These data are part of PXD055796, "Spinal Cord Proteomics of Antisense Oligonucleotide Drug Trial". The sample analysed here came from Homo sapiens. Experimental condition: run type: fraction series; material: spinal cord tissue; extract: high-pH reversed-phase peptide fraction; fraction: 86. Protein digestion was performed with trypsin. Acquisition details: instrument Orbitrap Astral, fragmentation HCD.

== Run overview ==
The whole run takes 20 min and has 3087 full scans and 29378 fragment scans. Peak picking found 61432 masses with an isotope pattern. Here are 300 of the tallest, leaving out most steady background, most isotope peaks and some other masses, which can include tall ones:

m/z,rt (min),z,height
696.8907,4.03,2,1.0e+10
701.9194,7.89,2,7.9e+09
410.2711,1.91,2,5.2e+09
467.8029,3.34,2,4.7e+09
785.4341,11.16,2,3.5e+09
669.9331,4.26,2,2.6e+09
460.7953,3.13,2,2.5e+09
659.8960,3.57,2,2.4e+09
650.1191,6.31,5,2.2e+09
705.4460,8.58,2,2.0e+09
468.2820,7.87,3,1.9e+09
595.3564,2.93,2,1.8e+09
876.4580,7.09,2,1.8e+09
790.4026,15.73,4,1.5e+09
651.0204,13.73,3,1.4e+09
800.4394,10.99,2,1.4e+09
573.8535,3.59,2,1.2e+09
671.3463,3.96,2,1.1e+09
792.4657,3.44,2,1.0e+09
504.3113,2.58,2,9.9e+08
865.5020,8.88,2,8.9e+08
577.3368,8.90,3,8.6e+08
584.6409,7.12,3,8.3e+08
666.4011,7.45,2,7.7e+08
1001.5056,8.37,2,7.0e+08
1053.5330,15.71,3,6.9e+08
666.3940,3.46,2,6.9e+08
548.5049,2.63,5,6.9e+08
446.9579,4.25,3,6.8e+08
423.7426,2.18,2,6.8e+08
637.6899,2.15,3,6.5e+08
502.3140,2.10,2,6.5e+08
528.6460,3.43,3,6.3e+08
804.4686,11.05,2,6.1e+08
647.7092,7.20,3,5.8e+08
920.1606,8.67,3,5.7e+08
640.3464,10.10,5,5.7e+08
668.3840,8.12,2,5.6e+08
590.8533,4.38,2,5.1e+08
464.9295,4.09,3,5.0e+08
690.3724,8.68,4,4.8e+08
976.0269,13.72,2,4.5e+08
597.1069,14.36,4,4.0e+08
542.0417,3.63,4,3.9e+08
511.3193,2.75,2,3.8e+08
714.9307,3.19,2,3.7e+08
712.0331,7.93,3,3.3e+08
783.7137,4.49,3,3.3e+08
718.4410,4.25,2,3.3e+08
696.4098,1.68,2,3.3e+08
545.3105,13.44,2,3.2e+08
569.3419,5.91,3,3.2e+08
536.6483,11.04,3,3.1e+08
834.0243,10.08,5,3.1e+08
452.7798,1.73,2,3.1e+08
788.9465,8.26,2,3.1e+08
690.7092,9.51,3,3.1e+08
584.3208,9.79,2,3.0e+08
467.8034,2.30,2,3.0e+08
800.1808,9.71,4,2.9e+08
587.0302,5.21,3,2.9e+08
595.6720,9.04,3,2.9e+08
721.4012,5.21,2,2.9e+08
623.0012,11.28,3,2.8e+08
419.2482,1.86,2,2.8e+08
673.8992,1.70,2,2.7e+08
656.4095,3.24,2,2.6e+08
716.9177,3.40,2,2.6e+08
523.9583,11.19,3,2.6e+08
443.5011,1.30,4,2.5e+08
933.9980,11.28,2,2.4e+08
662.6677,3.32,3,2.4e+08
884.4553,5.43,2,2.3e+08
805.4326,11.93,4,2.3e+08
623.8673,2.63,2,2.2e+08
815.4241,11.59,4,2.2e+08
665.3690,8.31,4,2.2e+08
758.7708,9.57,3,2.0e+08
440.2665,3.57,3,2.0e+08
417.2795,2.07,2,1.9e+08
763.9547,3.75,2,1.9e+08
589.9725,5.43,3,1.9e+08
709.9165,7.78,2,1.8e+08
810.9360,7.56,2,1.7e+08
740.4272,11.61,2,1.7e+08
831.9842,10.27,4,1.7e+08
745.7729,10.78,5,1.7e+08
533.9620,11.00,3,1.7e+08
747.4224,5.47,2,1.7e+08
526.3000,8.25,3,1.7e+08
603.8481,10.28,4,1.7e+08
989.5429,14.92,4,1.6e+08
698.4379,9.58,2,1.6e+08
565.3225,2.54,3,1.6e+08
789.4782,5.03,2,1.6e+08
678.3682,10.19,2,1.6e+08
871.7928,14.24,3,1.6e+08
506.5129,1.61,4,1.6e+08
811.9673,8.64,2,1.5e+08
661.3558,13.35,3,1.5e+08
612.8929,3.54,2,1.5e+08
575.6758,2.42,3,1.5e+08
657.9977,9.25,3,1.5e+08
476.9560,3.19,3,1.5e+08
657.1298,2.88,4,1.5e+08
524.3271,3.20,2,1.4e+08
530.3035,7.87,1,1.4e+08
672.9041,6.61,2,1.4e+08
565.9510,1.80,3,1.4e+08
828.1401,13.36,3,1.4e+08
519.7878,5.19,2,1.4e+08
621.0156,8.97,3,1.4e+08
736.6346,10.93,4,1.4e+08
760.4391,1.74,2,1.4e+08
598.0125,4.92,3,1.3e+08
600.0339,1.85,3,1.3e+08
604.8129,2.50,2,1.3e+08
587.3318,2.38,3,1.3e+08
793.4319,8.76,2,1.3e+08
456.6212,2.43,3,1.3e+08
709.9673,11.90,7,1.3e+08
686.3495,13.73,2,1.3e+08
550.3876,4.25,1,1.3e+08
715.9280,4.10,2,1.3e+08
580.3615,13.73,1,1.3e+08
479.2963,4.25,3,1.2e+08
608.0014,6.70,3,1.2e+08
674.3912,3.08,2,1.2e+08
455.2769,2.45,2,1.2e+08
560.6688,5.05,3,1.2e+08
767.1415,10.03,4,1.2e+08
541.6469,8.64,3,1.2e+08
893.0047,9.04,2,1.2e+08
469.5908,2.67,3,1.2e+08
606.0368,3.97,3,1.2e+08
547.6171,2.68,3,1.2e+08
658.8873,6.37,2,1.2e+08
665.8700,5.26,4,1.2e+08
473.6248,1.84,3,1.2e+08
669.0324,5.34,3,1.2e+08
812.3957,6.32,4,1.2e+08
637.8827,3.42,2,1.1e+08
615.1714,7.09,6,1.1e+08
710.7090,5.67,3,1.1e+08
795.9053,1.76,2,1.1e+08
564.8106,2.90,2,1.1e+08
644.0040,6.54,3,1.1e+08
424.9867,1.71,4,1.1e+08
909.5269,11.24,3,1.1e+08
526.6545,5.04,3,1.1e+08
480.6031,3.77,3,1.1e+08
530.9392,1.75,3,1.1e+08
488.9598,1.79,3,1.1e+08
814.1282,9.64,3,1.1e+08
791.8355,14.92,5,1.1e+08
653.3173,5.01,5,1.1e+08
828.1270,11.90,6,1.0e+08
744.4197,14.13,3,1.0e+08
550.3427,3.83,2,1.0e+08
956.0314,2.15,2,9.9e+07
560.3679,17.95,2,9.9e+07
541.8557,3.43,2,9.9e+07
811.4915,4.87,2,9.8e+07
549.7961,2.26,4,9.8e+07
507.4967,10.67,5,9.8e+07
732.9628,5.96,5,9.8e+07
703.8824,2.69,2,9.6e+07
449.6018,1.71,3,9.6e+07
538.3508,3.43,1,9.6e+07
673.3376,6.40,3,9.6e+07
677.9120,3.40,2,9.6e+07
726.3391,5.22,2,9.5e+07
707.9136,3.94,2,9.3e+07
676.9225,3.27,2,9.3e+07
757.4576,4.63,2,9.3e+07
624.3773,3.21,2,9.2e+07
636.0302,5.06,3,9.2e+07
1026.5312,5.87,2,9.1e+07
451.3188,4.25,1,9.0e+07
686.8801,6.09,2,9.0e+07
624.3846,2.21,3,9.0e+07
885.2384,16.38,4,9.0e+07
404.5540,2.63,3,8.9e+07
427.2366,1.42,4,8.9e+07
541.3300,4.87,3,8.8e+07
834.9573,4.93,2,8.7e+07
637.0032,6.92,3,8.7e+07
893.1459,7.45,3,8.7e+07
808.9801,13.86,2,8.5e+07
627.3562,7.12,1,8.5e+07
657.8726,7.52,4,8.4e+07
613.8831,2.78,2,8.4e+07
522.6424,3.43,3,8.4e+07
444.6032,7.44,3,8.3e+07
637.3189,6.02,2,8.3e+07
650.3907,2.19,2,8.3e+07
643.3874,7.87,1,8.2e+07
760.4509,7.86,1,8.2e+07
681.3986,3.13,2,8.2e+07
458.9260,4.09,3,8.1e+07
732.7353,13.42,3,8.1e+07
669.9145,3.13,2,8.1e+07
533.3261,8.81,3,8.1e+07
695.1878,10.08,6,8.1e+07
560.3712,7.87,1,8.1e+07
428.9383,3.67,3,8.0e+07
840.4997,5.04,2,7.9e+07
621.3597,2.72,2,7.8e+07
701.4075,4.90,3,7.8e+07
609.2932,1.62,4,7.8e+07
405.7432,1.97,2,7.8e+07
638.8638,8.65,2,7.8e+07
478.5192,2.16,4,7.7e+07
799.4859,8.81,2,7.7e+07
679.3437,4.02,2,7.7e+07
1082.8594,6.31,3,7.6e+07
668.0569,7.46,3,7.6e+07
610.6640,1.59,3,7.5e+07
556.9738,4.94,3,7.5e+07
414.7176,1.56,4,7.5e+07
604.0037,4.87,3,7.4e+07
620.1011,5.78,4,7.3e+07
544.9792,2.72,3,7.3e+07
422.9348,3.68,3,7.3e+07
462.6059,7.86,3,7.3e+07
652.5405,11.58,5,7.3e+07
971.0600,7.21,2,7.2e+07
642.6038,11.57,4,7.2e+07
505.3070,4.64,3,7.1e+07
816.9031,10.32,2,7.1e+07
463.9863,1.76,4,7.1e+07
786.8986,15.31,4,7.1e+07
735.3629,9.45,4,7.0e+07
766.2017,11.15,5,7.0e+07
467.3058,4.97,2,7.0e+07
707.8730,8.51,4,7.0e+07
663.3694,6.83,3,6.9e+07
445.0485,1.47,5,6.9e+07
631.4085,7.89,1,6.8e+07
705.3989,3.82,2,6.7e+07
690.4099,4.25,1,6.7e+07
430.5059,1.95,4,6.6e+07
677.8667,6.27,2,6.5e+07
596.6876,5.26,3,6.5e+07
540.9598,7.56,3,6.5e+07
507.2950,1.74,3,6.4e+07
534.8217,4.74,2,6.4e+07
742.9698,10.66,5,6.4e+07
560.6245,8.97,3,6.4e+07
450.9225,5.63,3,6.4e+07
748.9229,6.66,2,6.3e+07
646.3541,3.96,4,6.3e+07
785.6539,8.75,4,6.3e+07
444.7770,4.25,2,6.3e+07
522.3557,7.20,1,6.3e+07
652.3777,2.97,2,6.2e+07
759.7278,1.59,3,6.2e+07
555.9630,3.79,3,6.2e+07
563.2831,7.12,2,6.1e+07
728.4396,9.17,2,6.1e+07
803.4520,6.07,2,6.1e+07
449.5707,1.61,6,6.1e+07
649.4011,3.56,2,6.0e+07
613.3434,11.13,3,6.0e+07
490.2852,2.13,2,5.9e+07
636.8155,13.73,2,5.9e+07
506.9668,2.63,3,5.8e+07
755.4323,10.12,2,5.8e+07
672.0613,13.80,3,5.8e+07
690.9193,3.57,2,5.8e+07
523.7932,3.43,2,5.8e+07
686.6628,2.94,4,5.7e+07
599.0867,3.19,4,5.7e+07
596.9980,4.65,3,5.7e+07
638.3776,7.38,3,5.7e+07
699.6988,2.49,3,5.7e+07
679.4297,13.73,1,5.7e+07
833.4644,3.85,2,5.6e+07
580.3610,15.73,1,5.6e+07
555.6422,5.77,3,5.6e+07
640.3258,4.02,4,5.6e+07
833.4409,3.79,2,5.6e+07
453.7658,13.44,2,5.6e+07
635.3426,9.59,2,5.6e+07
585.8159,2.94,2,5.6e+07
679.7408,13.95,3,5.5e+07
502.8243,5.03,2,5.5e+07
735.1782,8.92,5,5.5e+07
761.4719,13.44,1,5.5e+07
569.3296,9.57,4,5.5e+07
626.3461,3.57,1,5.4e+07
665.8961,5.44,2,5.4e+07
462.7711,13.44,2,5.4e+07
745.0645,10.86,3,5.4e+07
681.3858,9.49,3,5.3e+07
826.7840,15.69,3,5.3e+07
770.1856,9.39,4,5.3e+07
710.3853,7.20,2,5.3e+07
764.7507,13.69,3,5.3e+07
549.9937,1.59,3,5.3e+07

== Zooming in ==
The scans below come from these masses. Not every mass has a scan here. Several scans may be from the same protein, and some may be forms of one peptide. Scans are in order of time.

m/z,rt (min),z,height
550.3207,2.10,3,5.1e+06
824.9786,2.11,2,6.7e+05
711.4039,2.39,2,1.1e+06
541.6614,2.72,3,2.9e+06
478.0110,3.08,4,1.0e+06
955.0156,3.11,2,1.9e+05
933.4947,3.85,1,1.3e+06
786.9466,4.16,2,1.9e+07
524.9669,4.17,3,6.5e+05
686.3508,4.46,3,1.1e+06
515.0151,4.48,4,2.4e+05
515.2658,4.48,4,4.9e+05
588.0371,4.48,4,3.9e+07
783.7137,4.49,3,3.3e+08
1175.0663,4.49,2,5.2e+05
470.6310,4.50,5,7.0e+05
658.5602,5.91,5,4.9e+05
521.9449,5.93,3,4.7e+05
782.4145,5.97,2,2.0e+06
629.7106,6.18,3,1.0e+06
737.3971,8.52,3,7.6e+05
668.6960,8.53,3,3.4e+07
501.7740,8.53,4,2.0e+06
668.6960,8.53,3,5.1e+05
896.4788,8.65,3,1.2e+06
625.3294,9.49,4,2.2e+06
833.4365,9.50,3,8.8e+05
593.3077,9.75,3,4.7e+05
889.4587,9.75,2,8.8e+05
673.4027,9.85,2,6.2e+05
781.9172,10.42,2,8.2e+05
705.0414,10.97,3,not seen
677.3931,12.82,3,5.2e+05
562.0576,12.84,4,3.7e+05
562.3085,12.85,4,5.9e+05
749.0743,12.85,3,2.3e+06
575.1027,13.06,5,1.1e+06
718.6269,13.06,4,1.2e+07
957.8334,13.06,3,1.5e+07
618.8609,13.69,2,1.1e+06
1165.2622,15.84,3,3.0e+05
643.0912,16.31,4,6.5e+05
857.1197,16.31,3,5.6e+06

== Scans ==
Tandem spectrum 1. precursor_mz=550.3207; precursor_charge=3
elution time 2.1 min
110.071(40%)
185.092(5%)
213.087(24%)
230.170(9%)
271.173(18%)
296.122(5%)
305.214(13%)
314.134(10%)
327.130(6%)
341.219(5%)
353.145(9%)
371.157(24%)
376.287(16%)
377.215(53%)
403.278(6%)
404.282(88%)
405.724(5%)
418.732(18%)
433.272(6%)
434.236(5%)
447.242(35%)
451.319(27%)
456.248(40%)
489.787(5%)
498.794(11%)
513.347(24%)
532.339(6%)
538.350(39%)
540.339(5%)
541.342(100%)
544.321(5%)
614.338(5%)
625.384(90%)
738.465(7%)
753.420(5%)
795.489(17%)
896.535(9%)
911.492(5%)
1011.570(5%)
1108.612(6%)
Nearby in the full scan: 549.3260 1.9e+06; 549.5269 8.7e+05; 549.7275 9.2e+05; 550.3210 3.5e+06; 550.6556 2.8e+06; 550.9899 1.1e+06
Assignment: [TMTpro]-VHPDTGISSK[TMTpro]
Confidence: near certain
Explained peaks: 451.319 is y1 | 538.350 is y2 | 625.384 is y3 | 738.465 is y4 | 795.489 is y5 | 896.535 is y6 | 1011.570 is y7 | 1108.612 is y8 | 404.282 is b1 | 541.342 is b2 | 271.173 is b2^2 | 753.420 is b4 | 377.215 is b4^2 | 911.492 is b6 | 456.248 is b6^2 | 614.338 is y9-H2O^2 | 418.732 is b5-H2O^2 | 447.242 is b6-H2O^2 | 376.287 is a1 | 513.347 is a2 | 544.321 is parent-H2O^3 | 185.092 is int PD-CO | 213.087 is int PD | 296.122 is int PDT-H2O | 314.134 is int PDT | 371.157 is int PDTG | 110.071 is Imm-H | 305.214 is intact tag

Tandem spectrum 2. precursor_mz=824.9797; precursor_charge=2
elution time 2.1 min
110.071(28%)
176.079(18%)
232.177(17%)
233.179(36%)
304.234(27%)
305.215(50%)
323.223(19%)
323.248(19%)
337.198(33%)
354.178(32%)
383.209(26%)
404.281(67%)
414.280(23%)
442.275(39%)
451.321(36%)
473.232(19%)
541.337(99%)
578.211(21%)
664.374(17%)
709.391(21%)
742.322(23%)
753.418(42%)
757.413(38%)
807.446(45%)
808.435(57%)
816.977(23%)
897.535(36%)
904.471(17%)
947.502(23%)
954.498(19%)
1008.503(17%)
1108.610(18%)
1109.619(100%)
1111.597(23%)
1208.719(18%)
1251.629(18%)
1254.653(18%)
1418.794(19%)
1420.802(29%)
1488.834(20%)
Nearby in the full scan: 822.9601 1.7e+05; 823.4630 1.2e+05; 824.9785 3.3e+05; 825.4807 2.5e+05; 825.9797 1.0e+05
The same neutral mass as scan 1, at another charge and at about the same time. Shared peaks include scan 1's b1, b2, b4, y1 and y8.
Assignment: [TMTpro]-VHPDTGISSK[TMTpro]
Confidence: near certain
Explained peaks: 451.321 is y1 | 1108.610 is y8 | 404.281 is b1 | 541.337 is b2 | 753.418 is b4 | 1111.597 is b8 | 110.071 is Imm-H | 305.215 is intact tag

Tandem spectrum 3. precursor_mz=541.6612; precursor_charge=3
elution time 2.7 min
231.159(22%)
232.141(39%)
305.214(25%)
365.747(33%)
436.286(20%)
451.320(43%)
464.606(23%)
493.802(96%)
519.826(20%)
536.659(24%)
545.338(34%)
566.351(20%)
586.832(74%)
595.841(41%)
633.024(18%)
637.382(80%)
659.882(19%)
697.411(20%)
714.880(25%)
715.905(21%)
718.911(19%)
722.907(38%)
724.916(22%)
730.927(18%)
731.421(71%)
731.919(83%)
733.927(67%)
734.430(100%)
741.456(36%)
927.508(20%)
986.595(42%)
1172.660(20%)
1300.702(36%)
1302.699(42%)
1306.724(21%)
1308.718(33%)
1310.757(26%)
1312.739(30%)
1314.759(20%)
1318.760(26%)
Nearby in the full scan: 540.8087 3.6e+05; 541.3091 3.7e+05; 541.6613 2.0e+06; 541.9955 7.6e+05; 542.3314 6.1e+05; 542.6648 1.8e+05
Assignment: [TMTpro]-RTPVIDADK[TMTpro]
Confidence: near certain
Explained peaks: 451.320 is y1 | 566.351 is y2 | 637.382 is y3 | 231.159 is b1^2 | 436.286 is b5^2 | 986.595 is b6 | 493.802 is b6^2 | 1172.660 is b8 | 586.832 is b8^2 | 545.338 is b2-NH3 | 741.456 is b4-NH3 | 305.214 is intact tag

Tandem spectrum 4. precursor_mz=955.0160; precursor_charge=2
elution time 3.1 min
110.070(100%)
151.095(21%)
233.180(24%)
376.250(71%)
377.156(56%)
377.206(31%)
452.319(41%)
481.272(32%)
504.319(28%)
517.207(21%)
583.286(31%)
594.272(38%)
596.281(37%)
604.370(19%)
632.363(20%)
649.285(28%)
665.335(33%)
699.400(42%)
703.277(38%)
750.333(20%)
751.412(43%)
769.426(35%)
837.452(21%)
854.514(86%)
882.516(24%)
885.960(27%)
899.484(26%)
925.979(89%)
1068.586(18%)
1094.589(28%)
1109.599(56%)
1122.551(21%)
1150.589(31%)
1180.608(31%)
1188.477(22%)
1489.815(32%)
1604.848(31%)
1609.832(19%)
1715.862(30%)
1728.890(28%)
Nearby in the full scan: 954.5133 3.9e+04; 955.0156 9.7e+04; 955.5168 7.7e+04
Assignment: [TMTpro]-AQQHIETC[Carbamidomethyl]WK[TMTpro]
Confidence: near certain
Explained peaks: 376.250 is b1 | 504.319 is b2 | 632.363 is b3 | 769.426 is b4 | 882.516 is b5 | 751.412 is b4-H2O | 1094.589 is b7-H2O | 604.370 is a3 | 854.514 is a5 | 110.070 is Imm-H

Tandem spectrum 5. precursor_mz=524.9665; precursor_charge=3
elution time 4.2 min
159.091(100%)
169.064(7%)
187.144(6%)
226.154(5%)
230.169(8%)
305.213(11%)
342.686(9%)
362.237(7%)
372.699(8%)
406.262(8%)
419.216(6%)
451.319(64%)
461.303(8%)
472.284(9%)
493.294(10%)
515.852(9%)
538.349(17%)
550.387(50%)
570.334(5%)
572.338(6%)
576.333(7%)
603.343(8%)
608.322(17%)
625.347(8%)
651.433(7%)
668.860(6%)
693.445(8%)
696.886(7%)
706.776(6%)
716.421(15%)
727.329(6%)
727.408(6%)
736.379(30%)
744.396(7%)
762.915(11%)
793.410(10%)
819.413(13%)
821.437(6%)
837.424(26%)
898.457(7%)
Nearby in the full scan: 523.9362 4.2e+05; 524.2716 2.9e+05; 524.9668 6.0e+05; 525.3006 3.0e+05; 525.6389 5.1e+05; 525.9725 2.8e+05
Assignment: [TMTpro]-TSDQTWVK[TMTpro]
Confidence: near certain
Explained peaks: 451.319 is y1 | 550.387 is y2 | 406.262 is b1 | 493.294 is b2 | 608.322 is b3 | 736.379 is b4 | 837.424 is b5 | 819.413 is b5-H2O | 159.091 is Imm-W | 305.213 is intact tag

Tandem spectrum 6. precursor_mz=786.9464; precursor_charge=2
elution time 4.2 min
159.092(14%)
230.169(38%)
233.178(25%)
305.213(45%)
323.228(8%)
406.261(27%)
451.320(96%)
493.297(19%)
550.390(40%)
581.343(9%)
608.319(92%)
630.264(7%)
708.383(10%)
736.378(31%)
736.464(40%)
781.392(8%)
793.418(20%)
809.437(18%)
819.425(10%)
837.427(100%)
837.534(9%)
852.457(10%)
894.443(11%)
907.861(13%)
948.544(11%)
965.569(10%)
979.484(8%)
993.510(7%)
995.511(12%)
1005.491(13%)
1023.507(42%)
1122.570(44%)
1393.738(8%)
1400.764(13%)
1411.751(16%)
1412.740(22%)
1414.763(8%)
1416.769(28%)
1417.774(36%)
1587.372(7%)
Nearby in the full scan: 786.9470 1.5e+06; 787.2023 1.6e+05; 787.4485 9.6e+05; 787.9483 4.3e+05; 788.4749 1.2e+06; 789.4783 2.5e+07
The same neutral mass as scan 5, at another charge and at about the same time. The peaks in common include scan 5's b1, b2, b3, b4, b5, y1 and y2.
Assignment: [TMTpro]-TSDQTWVK[TMTpro]
Confidence: near certain
Explained peaks: 451.320 is y1 | 550.390 is y2 | 736.464 is y3 | 965.569 is y5 | 406.261 is b1 | 493.297 is b2 | 608.319 is b3 | 736.378 is b4 | 837.427 is b5 | 1023.507 is b6 | 1122.570 is b7 | 948.544 is y5-NH3 | 819.425 is b5-H2O | 1005.491 is b6-H2O | 708.383 is a4 | 995.511 is a6 | 159.092 is Imm-W | 305.213 is intact tag

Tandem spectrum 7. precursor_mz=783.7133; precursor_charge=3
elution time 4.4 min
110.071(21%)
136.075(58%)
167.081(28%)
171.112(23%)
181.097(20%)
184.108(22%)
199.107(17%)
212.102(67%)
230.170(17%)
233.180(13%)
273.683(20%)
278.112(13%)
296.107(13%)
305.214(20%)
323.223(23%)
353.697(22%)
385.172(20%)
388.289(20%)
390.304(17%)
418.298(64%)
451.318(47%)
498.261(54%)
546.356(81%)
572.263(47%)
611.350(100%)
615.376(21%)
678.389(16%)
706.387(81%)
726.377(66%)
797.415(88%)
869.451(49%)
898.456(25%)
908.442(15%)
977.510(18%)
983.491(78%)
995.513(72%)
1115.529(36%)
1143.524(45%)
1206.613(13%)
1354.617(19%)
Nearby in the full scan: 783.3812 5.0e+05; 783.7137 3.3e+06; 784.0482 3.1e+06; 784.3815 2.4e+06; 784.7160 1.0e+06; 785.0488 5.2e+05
Assignment: [TMTpro]-LQC[Carbamidomethyl]YNC[Carbamidomethyl]PNPTADC[Carbamidomethyl]K[TMTpro]
Confidence: near certain
Explained peaks: 451.318 is y1 | 611.350 is y2 | 726.377 is y3 | 797.415 is y4 | 898.456 is y5 | 995.513 is y6 | 498.261 is y6^2 | 1206.613 is y8 | 418.298 is b1 | 546.356 is b2 | 706.387 is b3 | 869.451 is b4 | 983.491 is b5 | 1143.524 is b6 | 1354.617 is b8 | 977.510 is y6-H2O | 390.304 is a1 | 678.389 is a3 | 1115.529 is a6 | 171.112 is int PT-CO | 181.097 is int PT-H2O | 184.108 is int PN-CO | 199.107 is int PT | 212.102 is int PN | 278.112 is int YN | 385.172 is int PTAD | 136.075 is Imm-Y | 305.214 is intact tag

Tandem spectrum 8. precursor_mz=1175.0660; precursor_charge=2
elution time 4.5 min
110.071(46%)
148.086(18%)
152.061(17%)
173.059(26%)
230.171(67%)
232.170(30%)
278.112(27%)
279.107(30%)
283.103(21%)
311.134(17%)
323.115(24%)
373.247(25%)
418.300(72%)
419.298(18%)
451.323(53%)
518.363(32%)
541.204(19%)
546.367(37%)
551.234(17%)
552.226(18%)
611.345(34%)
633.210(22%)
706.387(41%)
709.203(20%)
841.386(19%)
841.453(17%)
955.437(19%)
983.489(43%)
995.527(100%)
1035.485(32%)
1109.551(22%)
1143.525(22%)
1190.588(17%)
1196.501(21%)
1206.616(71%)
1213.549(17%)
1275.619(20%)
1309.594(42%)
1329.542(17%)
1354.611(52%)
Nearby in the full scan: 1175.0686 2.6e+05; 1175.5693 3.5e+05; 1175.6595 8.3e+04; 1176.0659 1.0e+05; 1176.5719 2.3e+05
The same neutral mass as scan 7, at another charge and at about the same time. The peaks in common include scan 7's b3, b5, b6, b8, y1, y2, y6 and y8.
Assignment: [TMTpro]-LQC[Carbamidomethyl]YNC[Carbamidomethyl]PNPTADC[Carbamidomethyl]K[TMTpro]
Confidence: near certain
Explained peaks: 451.323 is y1 | 611.345 is y2 | 995.527 is y6 | 1109.551 is y7 | 1206.616 is y8 | 418.300 is b1 | 546.367 is b2 | 706.387 is b3 | 983.489 is b5 | 1143.525 is b6 | 1354.611 is b8 | 518.363 is a2 | 278.112 is int YN

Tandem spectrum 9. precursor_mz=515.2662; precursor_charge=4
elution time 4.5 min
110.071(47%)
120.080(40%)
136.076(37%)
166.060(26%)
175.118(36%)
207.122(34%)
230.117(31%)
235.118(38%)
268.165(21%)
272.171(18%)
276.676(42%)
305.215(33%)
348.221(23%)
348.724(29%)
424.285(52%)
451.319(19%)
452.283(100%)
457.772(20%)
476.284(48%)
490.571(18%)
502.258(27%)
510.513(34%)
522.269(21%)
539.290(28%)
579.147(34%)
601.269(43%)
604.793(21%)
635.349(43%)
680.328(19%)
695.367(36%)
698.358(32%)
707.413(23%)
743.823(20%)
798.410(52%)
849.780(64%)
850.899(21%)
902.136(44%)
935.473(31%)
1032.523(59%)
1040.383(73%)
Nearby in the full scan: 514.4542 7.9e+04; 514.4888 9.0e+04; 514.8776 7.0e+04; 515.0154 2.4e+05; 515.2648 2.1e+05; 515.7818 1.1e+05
Assignment: [TMTpro]-FTQDTQPHYIYSPR picked at isotope +1
Confidence: near certain
Explained peaks: 175.118 is y1 | 272.171 is y2 | 522.269 is y4 | 635.349 is y5 | 798.410 is y6 | 935.473 is y7 | 1032.523 is y8 | 452.283 is b1 | 424.285 is a1 | 510.513 is parent-H2O^4 | 207.122 is int PH-CO | 235.118 is int PH | 110.071 is Imm-H | 120.080 is Imm-F | 136.076 is Imm-Y | 305.215 is intact tag

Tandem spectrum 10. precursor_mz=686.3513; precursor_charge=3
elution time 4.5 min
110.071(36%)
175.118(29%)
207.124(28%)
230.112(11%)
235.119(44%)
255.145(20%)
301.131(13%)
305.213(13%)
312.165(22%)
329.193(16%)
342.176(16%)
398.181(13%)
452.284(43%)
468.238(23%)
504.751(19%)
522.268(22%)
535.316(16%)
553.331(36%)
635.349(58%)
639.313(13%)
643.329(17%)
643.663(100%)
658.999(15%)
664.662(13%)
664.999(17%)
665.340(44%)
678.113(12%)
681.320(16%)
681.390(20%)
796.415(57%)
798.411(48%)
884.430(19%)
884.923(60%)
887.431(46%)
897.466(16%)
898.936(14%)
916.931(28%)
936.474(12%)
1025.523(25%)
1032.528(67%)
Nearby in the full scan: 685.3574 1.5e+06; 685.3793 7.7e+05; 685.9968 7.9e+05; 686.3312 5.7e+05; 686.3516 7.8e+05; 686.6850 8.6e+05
Assignment: [TMTpro]-FTQDTQPHYIYSPR
Confidence: near certain
Explained peaks: 175.118 is y1 | 522.268 is y4 | 635.349 is y5 | 798.411 is y6 | 468.238 is y7^2 | 1032.528 is y8 | 452.284 is b1 | 553.331 is b2 | 681.390 is b3 | 796.415 is b4 | 897.466 is b5 | 1025.523 is b6 | 255.145 is y2-NH3 | 342.176 is y3-NH3 | 535.316 is b2-H2O | 884.430 is b12-H2O^2 | 884.923 is b12-NH3^2 | 207.124 is int PH-CO | 230.112 is int TQ | 235.119 is int PH | 301.131 is int HY | 398.181 is int PHY | 110.071 is Imm-H | 305.213 is intact tag

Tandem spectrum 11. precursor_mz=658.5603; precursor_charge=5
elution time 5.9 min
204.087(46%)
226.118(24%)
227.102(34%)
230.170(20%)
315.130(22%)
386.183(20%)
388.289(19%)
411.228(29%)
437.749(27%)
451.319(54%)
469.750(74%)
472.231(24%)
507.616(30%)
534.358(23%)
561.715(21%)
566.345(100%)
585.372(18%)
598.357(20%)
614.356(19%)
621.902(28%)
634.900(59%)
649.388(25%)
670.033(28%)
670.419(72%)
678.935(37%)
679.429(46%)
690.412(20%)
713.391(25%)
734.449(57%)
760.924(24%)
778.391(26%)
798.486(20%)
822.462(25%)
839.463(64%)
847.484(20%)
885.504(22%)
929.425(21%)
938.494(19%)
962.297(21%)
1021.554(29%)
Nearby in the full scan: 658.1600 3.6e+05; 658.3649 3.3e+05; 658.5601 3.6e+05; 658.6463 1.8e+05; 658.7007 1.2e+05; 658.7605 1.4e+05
Assignment: [TMTpro]-VLRPQVTAVAQQNQGEVPEPQDM[Oxidation]K[TMTpro] picked at isotope +2
Confidence: very likely
Explained peaks: 451.319 is y1 | 598.357 is y2 | 713.391 is y3 | 938.494 is y5 | 469.750 is y5^2 | 585.372 is b8^2 | 634.900 is b9^2 | 670.419 is b10^2 | 734.449 is b11^2 | 798.486 is b12^2 | 534.358 is y2-CH4SO | 649.388 is y3-CH4SO | 437.749 is y5-CH4SO^2 | 315.130 is int QGE

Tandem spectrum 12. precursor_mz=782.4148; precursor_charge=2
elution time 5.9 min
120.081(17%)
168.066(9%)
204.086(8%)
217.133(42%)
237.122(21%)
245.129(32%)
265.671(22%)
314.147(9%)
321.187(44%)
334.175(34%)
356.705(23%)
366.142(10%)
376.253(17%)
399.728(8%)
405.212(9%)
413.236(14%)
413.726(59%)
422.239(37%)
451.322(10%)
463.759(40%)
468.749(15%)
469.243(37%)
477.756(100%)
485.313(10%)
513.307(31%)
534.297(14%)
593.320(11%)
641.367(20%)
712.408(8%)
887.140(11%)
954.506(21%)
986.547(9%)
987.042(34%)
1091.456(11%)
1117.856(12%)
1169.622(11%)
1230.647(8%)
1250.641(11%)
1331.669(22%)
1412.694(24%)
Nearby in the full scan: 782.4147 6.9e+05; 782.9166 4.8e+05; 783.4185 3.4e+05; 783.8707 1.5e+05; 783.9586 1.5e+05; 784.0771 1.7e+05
Assignment: [TMTpro]-AHQANQLYPFA
Confidence: near certain
Explained peaks: 237.122 is y2 | 334.175 is y3 | 376.253 is b1 | 513.307 is b2 | 641.367 is b3 | 712.408 is b4 | 413.726 is b5^2 | 954.506 is b6 | 477.756 is b6^2 | 534.297 is b7^2 | 1230.647 is b8 | 405.212 is b5-NH3^2 | 468.749 is b6-H2O^2 | 469.243 is b6-NH3^2 | 485.313 is a2 | 217.133 is int PF-CO | 245.129 is int PF | 314.147 is int QAN | 120.081 is Imm-F

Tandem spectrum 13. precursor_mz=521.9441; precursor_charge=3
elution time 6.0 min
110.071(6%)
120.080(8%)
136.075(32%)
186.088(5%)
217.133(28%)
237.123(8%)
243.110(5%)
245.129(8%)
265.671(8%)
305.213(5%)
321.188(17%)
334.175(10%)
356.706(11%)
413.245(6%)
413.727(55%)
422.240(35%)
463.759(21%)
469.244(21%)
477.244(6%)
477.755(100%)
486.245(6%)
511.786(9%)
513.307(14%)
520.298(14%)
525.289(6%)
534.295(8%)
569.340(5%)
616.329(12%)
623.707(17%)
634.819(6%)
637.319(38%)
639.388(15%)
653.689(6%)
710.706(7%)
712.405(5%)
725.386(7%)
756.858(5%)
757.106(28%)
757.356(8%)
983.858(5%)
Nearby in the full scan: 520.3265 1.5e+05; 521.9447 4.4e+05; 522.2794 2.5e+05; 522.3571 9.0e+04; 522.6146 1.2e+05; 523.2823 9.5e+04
The same neutral mass as scan 12, in a different charge state and at about the same time. Recurring here: scan 12's b2, b4, b5^2, b6^2, b7^2, y2 and y3.
Assignment: [TMTpro]-AHQANQLYPFA
Confidence: near certain
Explained peaks: 237.123 is y2 | 334.175 is y3 | 513.307 is b2 | 321.188 is b3^2 | 712.405 is b4 | 356.706 is b4^2 | 413.727 is b5^2 | 477.755 is b6^2 | 534.295 is b7^2 | 469.244 is b6-NH3^2 | 525.289 is b7-H2O^2 | 186.088 is int AN | 217.133 is int PF-CO | 243.110 is int NQ | 245.129 is int PF | 110.071 is Imm-H | 120.080 is Imm-F | 136.075 is Imm-Y | 305.213 is intact tag

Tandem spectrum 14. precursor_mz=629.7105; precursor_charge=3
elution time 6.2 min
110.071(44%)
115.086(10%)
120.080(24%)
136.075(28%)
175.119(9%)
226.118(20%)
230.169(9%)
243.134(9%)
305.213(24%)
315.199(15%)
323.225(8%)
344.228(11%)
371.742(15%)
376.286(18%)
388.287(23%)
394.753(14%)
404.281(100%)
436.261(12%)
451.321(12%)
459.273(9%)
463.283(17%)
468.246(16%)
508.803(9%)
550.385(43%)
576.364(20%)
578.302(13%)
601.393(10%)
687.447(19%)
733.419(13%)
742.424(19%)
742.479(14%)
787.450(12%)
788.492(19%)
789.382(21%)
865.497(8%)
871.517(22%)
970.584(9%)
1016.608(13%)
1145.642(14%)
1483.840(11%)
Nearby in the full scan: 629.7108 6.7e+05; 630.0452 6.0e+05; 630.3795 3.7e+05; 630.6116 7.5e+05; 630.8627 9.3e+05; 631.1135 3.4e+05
Assignment: [TMTpro]-VPQIEVETHK[TMTpro]V
Confidence: near certain
Explained peaks: 550.385 is y2 | 687.447 is y3 | 344.228 is y3^2 | 788.492 is y4 | 394.753 is y4^2 | 459.273 is y5^2 | 1016.608 is y6 | 508.803 is y6^2 | 1145.642 is y7 | 1483.840 is y10 | 742.424 is y10^2 | 404.281 is b1 | 742.479 is b4 | 871.517 is b5 | 970.584 is b6 | 733.419 is y10-H2O^2 | 376.286 is a1 | 601.393 is a3 | 226.118 is int PQ | 243.134 is int IE | 468.246 is int PQIE | 110.071 is Imm-H | 305.213 is intact tag

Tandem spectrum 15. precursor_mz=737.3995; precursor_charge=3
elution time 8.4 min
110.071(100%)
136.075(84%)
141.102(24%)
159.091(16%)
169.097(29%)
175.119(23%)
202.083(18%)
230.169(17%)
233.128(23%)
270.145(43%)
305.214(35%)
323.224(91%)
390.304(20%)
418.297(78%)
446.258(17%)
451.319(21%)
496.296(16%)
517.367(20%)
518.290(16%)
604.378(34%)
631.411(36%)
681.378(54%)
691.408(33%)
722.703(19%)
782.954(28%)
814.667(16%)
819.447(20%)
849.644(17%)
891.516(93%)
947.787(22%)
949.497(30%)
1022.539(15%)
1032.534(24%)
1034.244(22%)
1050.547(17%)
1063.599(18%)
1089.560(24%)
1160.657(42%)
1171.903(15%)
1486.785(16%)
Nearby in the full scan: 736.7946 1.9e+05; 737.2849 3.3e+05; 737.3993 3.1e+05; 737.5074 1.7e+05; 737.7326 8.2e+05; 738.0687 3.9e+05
Assignment: [TMTpro]-LWSEETPATPIGQAIHR
Confidence: near certain
Explained peaks: 175.119 is y1 | 496.296 is y4 | 681.378 is y6 | 891.516 is y8 | 446.258 is y8^2 | 1063.599 is y10 | 1160.657 is y11 | 418.297 is b1 | 604.378 is b2 | 691.408 is b3 | 949.497 is b5 | 1050.547 is b6 | 1032.534 is b6-H2O | 390.304 is a1 | 141.102 is int PA-CO | 169.097 is int PA | 270.145 is int TPA | 110.071 is Imm-H | 159.091 is Imm-W | 305.214 is intact tag

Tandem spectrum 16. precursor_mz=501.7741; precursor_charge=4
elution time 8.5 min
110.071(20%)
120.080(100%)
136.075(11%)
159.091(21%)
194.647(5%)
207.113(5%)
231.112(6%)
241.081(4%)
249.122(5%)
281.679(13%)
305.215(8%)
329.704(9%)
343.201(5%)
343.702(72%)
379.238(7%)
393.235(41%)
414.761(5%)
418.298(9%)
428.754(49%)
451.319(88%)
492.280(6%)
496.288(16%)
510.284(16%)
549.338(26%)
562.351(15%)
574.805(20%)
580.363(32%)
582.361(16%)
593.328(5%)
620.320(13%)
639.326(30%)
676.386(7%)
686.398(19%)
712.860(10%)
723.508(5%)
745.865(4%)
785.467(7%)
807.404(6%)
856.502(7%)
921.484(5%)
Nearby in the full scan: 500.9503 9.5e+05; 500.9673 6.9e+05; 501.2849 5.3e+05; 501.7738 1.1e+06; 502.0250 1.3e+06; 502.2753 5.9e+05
Assignment: [TMTpro]-LMHVAYEEFEK[TMTpro]
Confidence: near certain
Explained peaks: 451.319 is y1 | 580.363 is y2 | 418.298 is b1 | 549.338 is b2 | 686.398 is b3 | 343.702 is b3^2 | 785.467 is b4 | 393.235 is b4^2 | 856.502 is b5 | 428.754 is b5^2 | 510.284 is b6^2 | 574.805 is b7^2 | 639.326 is b8^2 | 712.860 is b9^2 | 562.351 is y2-H2O | 281.679 is y2-H2O^2 | 110.071 is Imm-H | 120.080 is Imm-F | 136.075 is Imm-Y | 305.215 is intact tag

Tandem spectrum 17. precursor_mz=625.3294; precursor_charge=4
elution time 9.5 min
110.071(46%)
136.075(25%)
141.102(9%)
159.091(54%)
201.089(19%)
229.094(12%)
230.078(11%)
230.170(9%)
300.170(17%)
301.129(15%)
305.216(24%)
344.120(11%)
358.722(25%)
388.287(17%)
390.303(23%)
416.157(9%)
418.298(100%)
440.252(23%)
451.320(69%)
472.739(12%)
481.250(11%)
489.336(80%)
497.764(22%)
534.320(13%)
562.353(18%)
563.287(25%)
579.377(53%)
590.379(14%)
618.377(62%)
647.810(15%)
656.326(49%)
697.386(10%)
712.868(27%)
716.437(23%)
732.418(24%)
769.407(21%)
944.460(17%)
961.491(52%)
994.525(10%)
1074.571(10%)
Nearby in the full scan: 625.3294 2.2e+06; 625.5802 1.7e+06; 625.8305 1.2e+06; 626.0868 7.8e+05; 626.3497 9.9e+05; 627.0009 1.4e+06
Assignment: [TMTpro]-IAENNDLLWMDYHQK[TMTpro]
Confidence: near certain
Explained peaks: 451.320 is y1 | 579.377 is y2 | 716.437 is y3 | 358.722 is y3^2 | 440.252 is y4^2 | 994.525 is y5 | 497.764 is y5^2 | 563.287 is y6^2 | 656.326 is y7^2 | 712.868 is y8^2 | 769.407 is y9^2 | 418.298 is b1 | 489.336 is b2 | 618.377 is b3 | 732.418 is b4 | 961.491 is b6 | 1074.571 is b7 | 562.353 is y2-NH3 | 647.810 is y7-NH3^2 | 944.460 is b6-NH3 | 390.303 is a1 | 590.379 is a3 | 229.094 is int NN | 230.078 is int ND | 300.170 is int LW | 301.129 is int YH | 344.120 is int NND | 416.157 is int DYH | 110.071 is Imm-H | 136.075 is Imm-Y | 159.091 is Imm-W | 305.216 is intact tag

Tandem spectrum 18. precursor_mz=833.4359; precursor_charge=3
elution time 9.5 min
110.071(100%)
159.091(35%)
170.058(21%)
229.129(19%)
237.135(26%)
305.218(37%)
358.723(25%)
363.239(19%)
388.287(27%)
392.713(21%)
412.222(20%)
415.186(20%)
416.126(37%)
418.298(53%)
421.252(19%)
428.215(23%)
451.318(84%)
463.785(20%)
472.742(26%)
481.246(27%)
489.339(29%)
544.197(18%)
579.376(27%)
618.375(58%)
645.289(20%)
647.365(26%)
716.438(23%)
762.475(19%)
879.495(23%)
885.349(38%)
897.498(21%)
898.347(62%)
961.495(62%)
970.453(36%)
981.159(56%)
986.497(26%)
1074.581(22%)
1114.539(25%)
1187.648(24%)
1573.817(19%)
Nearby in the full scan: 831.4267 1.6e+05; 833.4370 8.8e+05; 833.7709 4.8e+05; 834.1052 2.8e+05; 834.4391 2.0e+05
Same neutral mass as scan 17, in a different charge state and at about the same time. Shared peaks include scan 17's b2, b3, b6, b7, y1, y2, y3 and y3^2.
Assignment: [TMTpro]-IAENNDLLWMDYHQK[TMTpro]
Confidence: near certain
Explained peaks: 451.318 is y1 | 579.376 is y2 | 716.438 is y3 | 358.723 is y3^2 | 879.495 is y4 | 418.298 is b1 | 489.339 is b2 | 618.375 is b3 | 961.495 is b6 | 1074.581 is b7 | 1187.648 is b8 | 110.071 is Imm-H | 159.091 is Imm-W

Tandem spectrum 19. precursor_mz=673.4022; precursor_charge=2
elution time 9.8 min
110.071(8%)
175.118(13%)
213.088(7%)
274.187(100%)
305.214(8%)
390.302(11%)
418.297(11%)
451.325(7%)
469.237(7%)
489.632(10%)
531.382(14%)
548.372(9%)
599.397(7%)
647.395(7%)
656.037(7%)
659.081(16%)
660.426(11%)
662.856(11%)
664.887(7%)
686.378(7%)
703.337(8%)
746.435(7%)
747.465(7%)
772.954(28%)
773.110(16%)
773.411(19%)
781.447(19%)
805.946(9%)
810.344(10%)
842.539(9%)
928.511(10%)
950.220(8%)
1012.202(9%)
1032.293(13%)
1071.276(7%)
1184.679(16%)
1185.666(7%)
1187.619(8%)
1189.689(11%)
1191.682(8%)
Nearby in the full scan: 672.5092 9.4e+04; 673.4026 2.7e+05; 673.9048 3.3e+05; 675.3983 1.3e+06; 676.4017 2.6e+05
Assignment: [TMTpro]-LLESLPDVR
Confidence: near certain
Explained peaks: 175.118 is y1 | 274.187 is y2 | 686.378 is y6 | 928.511 is y8 | 418.297 is b1 | 531.382 is b2 | 660.426 is b3 | 747.465 is b4 | 469.237 is y4-NH3 | 842.539 is b5-H2O | 390.302 is a1 | 664.887 is parent-NH3^2 | 213.088 is int PD | 305.214 is intact tag

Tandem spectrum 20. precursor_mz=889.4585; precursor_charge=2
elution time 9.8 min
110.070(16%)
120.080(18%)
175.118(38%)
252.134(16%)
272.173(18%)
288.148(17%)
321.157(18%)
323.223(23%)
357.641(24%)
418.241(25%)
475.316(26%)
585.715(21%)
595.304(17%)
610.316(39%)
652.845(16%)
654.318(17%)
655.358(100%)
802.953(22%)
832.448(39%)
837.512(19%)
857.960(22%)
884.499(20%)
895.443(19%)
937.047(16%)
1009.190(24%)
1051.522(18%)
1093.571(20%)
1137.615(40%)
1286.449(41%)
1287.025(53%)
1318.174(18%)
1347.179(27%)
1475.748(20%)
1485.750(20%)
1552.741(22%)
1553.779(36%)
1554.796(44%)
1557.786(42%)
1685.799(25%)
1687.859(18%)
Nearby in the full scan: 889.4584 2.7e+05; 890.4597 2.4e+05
Assignment: [TMTpro]-SADM[Oxidation]VALDGFIYR
Confidence: very likely
Explained peaks: 175.118 is y1 | 655.358 is y5 | 895.443 is b6 | 321.157 is y2-NH3 | 120.080 is Imm-F

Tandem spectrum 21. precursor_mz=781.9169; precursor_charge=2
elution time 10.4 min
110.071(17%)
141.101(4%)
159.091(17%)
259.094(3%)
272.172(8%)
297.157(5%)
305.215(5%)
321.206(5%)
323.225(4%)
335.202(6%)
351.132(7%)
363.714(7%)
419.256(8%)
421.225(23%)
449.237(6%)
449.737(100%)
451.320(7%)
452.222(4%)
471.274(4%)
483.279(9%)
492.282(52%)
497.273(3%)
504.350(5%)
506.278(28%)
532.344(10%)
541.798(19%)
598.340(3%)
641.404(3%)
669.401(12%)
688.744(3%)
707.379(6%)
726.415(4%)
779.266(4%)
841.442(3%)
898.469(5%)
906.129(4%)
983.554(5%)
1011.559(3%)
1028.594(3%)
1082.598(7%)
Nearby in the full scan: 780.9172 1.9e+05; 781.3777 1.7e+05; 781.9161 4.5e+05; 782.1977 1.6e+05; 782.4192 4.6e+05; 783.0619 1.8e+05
Assignment: [TMTpro]-NLHGDGIALWY
Confidence: toss-up
Other possibilities: [TMTpro]-NLHGDGLAIWY (toss-up)
The I/L forms fit the peaks equally well.
Explained peaks for the first candidate: 419.256 is b1 | 532.344 is b2 | 669.401 is b3 | 726.415 is b4 | 841.442 is b5 | 421.225 is b5^2 | 898.469 is b6 | 449.737 is b6^2 | 1011.559 is b7 | 506.278 is b7^2 | 1082.598 is b8 | 541.798 is b8^2 | 598.340 is b9^2 | 497.273 is b7-H2O^2 | 504.350 is a2 | 641.404 is a3 | 983.554 is a7 | 110.071 is Imm-H | 159.091 is Imm-W | 305.215 is intact tag

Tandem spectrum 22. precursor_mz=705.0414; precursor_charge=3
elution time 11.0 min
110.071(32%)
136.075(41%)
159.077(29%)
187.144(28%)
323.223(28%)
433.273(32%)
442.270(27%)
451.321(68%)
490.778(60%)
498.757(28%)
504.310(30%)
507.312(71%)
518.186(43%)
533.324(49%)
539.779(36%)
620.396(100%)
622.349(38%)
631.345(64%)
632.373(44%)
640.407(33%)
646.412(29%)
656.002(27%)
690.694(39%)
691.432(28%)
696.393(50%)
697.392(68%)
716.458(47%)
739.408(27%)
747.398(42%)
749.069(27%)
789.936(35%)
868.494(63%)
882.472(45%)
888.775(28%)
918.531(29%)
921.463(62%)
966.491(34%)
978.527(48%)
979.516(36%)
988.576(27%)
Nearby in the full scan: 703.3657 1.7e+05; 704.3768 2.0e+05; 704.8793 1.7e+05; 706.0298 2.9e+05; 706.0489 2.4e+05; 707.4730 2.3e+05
Assignment: [TMTpro]-TTLADC[Carbamidomethyl]LISSN[Deamidated]GIISSR
Confidence: toss-up
Explained peaks: 632.373 is y6 | 747.398 is y7 | 921.463 is y9 | 507.312 is b2 | 620.396 is b3 | 691.432 is b4 | 966.491 is b6

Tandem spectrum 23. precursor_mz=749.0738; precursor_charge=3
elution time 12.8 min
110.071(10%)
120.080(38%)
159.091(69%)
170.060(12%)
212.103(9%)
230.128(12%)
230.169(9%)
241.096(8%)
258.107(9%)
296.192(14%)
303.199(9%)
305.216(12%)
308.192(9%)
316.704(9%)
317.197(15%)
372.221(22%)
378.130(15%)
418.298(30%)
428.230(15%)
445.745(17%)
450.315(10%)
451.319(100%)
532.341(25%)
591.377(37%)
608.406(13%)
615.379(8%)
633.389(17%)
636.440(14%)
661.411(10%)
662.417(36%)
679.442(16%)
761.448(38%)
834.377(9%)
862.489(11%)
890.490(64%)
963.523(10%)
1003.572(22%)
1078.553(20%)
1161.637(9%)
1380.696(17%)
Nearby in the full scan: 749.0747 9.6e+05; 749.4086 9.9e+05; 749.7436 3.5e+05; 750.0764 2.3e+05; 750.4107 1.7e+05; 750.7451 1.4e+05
Assignment: [TMTpro]-LNTQEIFDDWARK[TMTpro] picked at isotope +1
Confidence: very likely
Explained peaks: 451.319 is y1 | 418.298 is b1 | 532.341 is b2 | 633.389 is b3 | 761.448 is b4 | 890.490 is b5 | 1003.572 is b6 | 1380.696 is b9 | 615.379 is b3-H2O | 862.489 is a5 | 258.107 is int QE | 378.130 is int FDD | 120.080 is Imm-F | 159.091 is Imm-W | 305.216 is intact tag

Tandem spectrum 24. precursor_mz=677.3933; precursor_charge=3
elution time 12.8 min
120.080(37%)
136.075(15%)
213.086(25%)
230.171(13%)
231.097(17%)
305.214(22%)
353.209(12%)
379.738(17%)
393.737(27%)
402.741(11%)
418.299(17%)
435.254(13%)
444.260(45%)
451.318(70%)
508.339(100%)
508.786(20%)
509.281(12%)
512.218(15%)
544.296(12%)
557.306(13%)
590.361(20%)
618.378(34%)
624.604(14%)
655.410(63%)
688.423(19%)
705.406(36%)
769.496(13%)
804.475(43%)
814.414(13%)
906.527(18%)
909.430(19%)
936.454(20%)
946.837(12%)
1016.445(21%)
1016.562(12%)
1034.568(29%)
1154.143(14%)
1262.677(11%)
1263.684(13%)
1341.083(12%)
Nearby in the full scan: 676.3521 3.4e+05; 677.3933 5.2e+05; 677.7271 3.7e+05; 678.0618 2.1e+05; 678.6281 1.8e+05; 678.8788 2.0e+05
Assignment: [TMTpro]-LAESVTEVEIFGK[TMTpro]
Confidence: near certain
Explained peaks: 451.318 is y1 | 508.339 is y2 | 655.410 is y3 | 418.299 is b1 | 618.378 is b3 | 705.406 is b4 | 804.475 is b5 | 1034.568 is b7 | 1262.677 is b9 | 1016.562 is b7-H2O | 213.086 is int TE-H2O | 231.097 is int TE | 120.080 is Imm-F | 305.214 is intact tag | 1263.684 is b9 isotope

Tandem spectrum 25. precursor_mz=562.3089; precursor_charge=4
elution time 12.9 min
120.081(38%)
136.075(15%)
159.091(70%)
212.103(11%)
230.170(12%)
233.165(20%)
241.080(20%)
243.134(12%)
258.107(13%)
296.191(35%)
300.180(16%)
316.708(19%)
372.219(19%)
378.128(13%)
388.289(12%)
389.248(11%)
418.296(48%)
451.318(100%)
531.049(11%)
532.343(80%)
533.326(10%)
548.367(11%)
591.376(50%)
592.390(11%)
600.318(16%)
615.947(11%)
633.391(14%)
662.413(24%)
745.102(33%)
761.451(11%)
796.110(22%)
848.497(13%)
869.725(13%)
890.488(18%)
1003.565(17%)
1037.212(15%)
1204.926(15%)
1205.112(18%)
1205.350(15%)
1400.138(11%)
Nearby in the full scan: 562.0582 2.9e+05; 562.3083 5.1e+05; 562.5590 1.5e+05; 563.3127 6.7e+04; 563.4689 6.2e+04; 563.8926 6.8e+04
Assignment: [TMTpro]-LNTQEIFDDWARK[TMTpro] picked at isotope +2
Confidence: very likely
Explained peaks: 451.318 is y1 | 418.296 is b1 | 532.343 is b2 | 633.391 is b3 | 761.451 is b4 | 890.488 is b5 | 1003.565 is b6 | 243.134 is int EI | 258.107 is int QE | 378.128 is int FDD | 120.081 is Imm-F | 159.091 is Imm-W

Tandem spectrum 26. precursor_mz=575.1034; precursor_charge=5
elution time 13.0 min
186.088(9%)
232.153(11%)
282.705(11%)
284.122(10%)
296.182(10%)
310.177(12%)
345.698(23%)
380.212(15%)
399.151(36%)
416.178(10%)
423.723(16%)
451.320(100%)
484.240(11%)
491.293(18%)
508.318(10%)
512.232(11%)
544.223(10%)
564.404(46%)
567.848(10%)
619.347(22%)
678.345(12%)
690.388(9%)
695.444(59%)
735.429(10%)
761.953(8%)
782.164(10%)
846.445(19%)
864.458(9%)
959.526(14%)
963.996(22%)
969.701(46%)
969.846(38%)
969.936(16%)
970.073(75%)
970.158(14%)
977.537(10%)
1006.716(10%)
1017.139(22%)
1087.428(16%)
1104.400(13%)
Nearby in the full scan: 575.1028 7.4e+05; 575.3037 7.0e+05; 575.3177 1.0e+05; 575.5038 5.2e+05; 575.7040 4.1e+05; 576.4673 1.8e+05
Assignment: [TMTpro]-WQASSLPADDLC[Carbamidomethyl]TENAIMLK[TMTpro]
Confidence: very likely
Explained peaks: 451.320 is y1 | 564.404 is y2 | 282.705 is y2^2 | 695.444 is y3 | 491.293 is b1 | 619.347 is b2 | 690.388 is b3 | 864.458 is b5 | 977.537 is b6 | 846.445 is b5-H2O | 959.526 is b6-H2O | 284.122 is int PAD | 399.151 is int PADD | 416.178 is int TENA | 512.232 is int PADDL

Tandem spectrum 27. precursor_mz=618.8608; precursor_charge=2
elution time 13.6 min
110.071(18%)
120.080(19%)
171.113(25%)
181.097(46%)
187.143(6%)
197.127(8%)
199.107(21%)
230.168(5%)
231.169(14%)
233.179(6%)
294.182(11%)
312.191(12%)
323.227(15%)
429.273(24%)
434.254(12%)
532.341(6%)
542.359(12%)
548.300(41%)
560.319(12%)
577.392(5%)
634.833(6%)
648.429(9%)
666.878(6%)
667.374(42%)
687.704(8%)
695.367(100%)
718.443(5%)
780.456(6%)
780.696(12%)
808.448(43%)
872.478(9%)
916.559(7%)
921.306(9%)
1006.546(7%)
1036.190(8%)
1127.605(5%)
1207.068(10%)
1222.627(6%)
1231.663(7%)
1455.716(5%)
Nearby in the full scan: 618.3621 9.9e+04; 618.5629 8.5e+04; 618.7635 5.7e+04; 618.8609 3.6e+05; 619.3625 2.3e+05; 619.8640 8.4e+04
Assignment: [TMTpro]-ENFIPTIV
Confidence: very likely
Explained peaks: 231.169 is y2 | 429.273 is y4 | 542.359 is y5 | 434.254 is b1 | 548.300 is b2 | 695.367 is b3 | 808.448 is b4 | 1006.546 is b6 | 667.374 is a3 | 780.456 is a4 | 171.113 is int PT-CO | 181.097 is int PT-H2O | 199.107 is int PT | 294.182 is int IPT-H2O | 312.191 is int IPT | 120.080 is Imm-F

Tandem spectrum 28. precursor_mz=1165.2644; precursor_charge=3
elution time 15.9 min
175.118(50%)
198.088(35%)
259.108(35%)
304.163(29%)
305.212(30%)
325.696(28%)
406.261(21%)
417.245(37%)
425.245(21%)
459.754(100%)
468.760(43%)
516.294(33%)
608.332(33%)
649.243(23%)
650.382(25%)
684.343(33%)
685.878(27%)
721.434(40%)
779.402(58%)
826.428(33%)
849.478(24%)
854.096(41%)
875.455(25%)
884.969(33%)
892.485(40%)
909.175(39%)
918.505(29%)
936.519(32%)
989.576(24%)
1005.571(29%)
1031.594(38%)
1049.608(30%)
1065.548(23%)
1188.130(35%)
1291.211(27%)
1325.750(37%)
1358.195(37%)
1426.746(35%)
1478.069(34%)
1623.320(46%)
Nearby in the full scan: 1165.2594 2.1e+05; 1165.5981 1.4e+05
Assignment: [TMTpro]-TLMAQSIYGGRVDN[Deamidated]EFDQRLLNTFLER picked at isotope +2
Confidence: toss-up
Other possibilities: [TMTpro]-TLMAQSIYGGRVDNEFDQ[Deamidated]RLLNTFLER picked at isotope +2 (long shot); [TMTpro]-TLMAQSIYGGRVDNEFDQRLLNTFLER picked at isotope +3 (long shot)
The 1 Da shift has two readings: isotope or deamidation.
Explained peaks for the first candidate: 175.118 is y1 | 304.163 is y2 | 417.245 is y3 | 779.402 is y6 | 892.485 is y7 | 1005.571 is y8 | 406.261 is b1 | 650.382 is b3 | 721.434 is b4 | 849.478 is b5 | 936.519 is b6 | 1049.608 is b7 | 875.455 is y7-NH3 | 918.505 is b6-H2O | 1031.594 is b7-H2O | 305.212 is intact tag

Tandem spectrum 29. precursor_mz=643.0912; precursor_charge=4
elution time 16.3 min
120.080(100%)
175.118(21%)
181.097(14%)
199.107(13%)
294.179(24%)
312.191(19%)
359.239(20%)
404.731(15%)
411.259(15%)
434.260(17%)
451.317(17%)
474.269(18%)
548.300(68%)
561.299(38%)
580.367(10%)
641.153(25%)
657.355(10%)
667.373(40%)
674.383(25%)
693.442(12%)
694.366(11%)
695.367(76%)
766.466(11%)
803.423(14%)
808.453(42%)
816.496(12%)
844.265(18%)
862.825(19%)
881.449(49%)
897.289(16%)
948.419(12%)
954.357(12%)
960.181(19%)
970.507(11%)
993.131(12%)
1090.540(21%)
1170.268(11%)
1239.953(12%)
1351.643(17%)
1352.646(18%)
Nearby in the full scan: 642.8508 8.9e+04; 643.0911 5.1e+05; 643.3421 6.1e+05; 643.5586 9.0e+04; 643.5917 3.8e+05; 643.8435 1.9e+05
Relative to scan 27, the neutral mass is about 1332.63 Da heavier. The peaks in common include scan 27's b1, b2, b3 and b4.
Assignment: [TMTpro]-ENFIPTIVNFSAEEISDAIR
Confidence: near certain
Explained peaks: 175.118 is y1 | 359.239 is y3 | 474.269 is y4 | 561.299 is y5 | 674.383 is y6 | 803.423 is y7 | 1090.540 is y10 | 1351.643 is y12 | 881.449 is y16^2 | 434.260 is b1 | 548.300 is b2 | 695.367 is b3 | 808.453 is b4 | 657.355 is y6-NH3 | 667.373 is a3 | 181.097 is int PT-H2O | 199.107 is int PT | 294.179 is int IPT-H2O | 312.191 is int IPT | 411.259 is int PTIV | 120.080 is Imm-F | 1352.646 is y12 isotope

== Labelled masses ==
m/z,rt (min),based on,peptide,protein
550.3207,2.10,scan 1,[TMTpro]-VHPDTGISSK[TMTpro],H2BC26 (or a close relative)
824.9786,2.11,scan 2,[TMTpro]-VHPDTGISSK[TMTpro],H2BC26 (or a close relative)
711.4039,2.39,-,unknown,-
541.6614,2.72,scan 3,[TMTpro]-RTPVIDADK[TMTpro],DYNC1H1
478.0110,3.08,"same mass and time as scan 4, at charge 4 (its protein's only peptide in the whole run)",[TMTpro]-AQQHIETC[Carbamidomethyl]WK[TMTpro],FNBP1 (rests on one peptide)
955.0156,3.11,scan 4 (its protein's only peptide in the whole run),[TMTpro]-AQQHIETC[Carbamidomethyl]WK[TMTpro],FNBP1 (rests on one peptide)
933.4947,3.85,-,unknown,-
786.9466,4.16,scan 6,[TMTpro]-TSDQTWVK[TMTpro],DYNC1H1
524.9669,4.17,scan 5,[TMTpro]-TSDQTWVK[TMTpro],DYNC1H1
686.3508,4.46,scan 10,[TMTpro]-FTQDTQPHYIYSPR,DYNC1H1
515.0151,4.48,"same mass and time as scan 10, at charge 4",[TMTpro]-FTQDTQPHYIYSPR,DYNC1H1
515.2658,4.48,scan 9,[TMTpro]-FTQDTQPHYIYSPR picked at isotope +1,DYNC1H1
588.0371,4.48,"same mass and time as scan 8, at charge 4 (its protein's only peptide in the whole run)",[TMTpro]-LQC[Carbamidomethyl]YNC[Carbamidomethyl]PNPTADC[Carbamidomethyl]K[TMTpro],CD59 (rests on one peptide)
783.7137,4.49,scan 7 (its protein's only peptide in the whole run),[TMTpro]-LQC[Carbamidomethyl]YNC[Carbamidomethyl]PNPTADC[Carbamidomethyl]K[TMTpro],CD59 (rests on one peptide)
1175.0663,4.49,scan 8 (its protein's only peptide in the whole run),[TMTpro]-LQC[Carbamidomethyl]YNC[Carbamidomethyl]PNPTADC[Carbamidomethyl]K[TMTpro],CD59 (rests on one peptide)
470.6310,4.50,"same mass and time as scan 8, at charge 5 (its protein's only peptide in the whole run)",[TMTpro]-LQC[Carbamidomethyl]YNC[Carbamidomethyl]PNPTADC[Carbamidomethyl]K[TMTpro],CD59 (rests on one peptide)
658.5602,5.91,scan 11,[TMTpro]-VLRPQVTAVAQQNQGEVPEPQDM[Oxidation]K[TMTpro] picked at isotope +2,DYNC1H1
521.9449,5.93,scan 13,[TMTpro]-AHQANQLYPFA,DYNC1H1
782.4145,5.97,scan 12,[TMTpro]-AHQANQLYPFA,DYNC1H1
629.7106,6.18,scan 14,[TMTpro]-VPQIEVETHK[TMTpro]V,DYNC1H1
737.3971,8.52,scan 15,[TMTpro]-LWSEETPATPIGQAIHR,DYNC1H1
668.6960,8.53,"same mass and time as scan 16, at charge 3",[TMTpro]-LMHVAYEEFEK[TMTpro],DYNC1H1
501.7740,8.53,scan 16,[TMTpro]-LMHVAYEEFEK[TMTpro],DYNC1H1
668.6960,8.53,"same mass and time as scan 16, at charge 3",[TMTpro]-LMHVAYEEFEK[TMTpro],DYNC1H1
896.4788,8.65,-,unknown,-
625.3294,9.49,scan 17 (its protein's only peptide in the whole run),[TMTpro]-IAENNDLLWMDYHQK[TMTpro],BIN1 (rests on one peptide)
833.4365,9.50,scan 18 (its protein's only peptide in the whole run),[TMTpro]-IAENNDLLWMDYHQK[TMTpro],BIN1 (rests on one peptide)
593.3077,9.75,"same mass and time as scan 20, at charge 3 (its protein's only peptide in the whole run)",[TMTpro]-SADM[Oxidation]VALDGFIYR,KBTBD11 (rests on one peptide)
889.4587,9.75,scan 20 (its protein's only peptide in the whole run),[TMTpro]-SADM[Oxidation]VALDGFIYR,KBTBD11 (rests on one peptide)
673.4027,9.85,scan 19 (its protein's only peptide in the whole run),[TMTpro]-LLESLPDVR,MERTK (rests on one peptide)
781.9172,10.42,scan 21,[TMTpro]-NLHGDGIALWY (I or L uncertain),LMAN2 (or a close relative)
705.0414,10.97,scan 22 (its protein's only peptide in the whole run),[TMTpro]-TTLADC[Carbamidomethyl]LISSN[Deamidated]GIISSR (only a guess),"EFL1, if the peptide is right (rests on one peptide)"
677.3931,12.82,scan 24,[TMTpro]-LAESVTEVEIFGK[TMTpro],DYNC1H1
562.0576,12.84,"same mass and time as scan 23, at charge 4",[TMTpro]-LNTQEIFDDWARK[TMTpro] picked at isotope +1,DYNC1H1
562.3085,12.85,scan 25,[TMTpro]-LNTQEIFDDWARK[TMTpro] picked at isotope +2,DYNC1H1
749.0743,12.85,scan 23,[TMTpro]-LNTQEIFDDWARK[TMTpro] picked at isotope +1,DYNC1H1
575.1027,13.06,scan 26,[TMTpro]-WQASSLPADDLC[Carbamidomethyl]TENAIMLK[TMTpro],DYNC1H1
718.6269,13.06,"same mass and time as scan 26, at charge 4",[TMTpro]-WQASSLPADDLC[Carbamidomethyl]TENAIMLK[TMTpro],DYNC1H1
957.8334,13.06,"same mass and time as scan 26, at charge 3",[TMTpro]-WQASSLPADDLC[Carbamidomethyl]TENAIMLK[TMTpro],DYNC1H1
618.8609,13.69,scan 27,[TMTpro]-ENFIPTIV,DYNC1H1
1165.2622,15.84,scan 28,[TMTpro]-TLMAQSIYGGRVDN[Deamidated]EFDQRLLNTFLER picked at isotope +2 (uncertain),DYNC1H1
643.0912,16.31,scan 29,[TMTpro]-ENFIPTIVNFSAEEISDAIR,DYNC1H1
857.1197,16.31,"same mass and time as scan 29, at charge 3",[TMTpro]-ENFIPTIVNFSAEEISDAIR,DYNC1H1

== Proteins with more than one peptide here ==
- Scans 3, 5, 6, 9, 10, 11, 12, 13, 14, 15, 16, 23, 24, 25, 26, 27, 28 and 29: 14 peptides of Cytoplasmic dynein 1 heavy chain 1 (DYNC1H1, Q14204). These scans cover residues 121-129, 401-411, 483-506, 693-705, 768-778, 1717-1729, 2552-2562, 2695-2702, 2784-2797, 3345-3364, 3562-3581, 3973-3989 and 4245-4271 of its 4646 residues.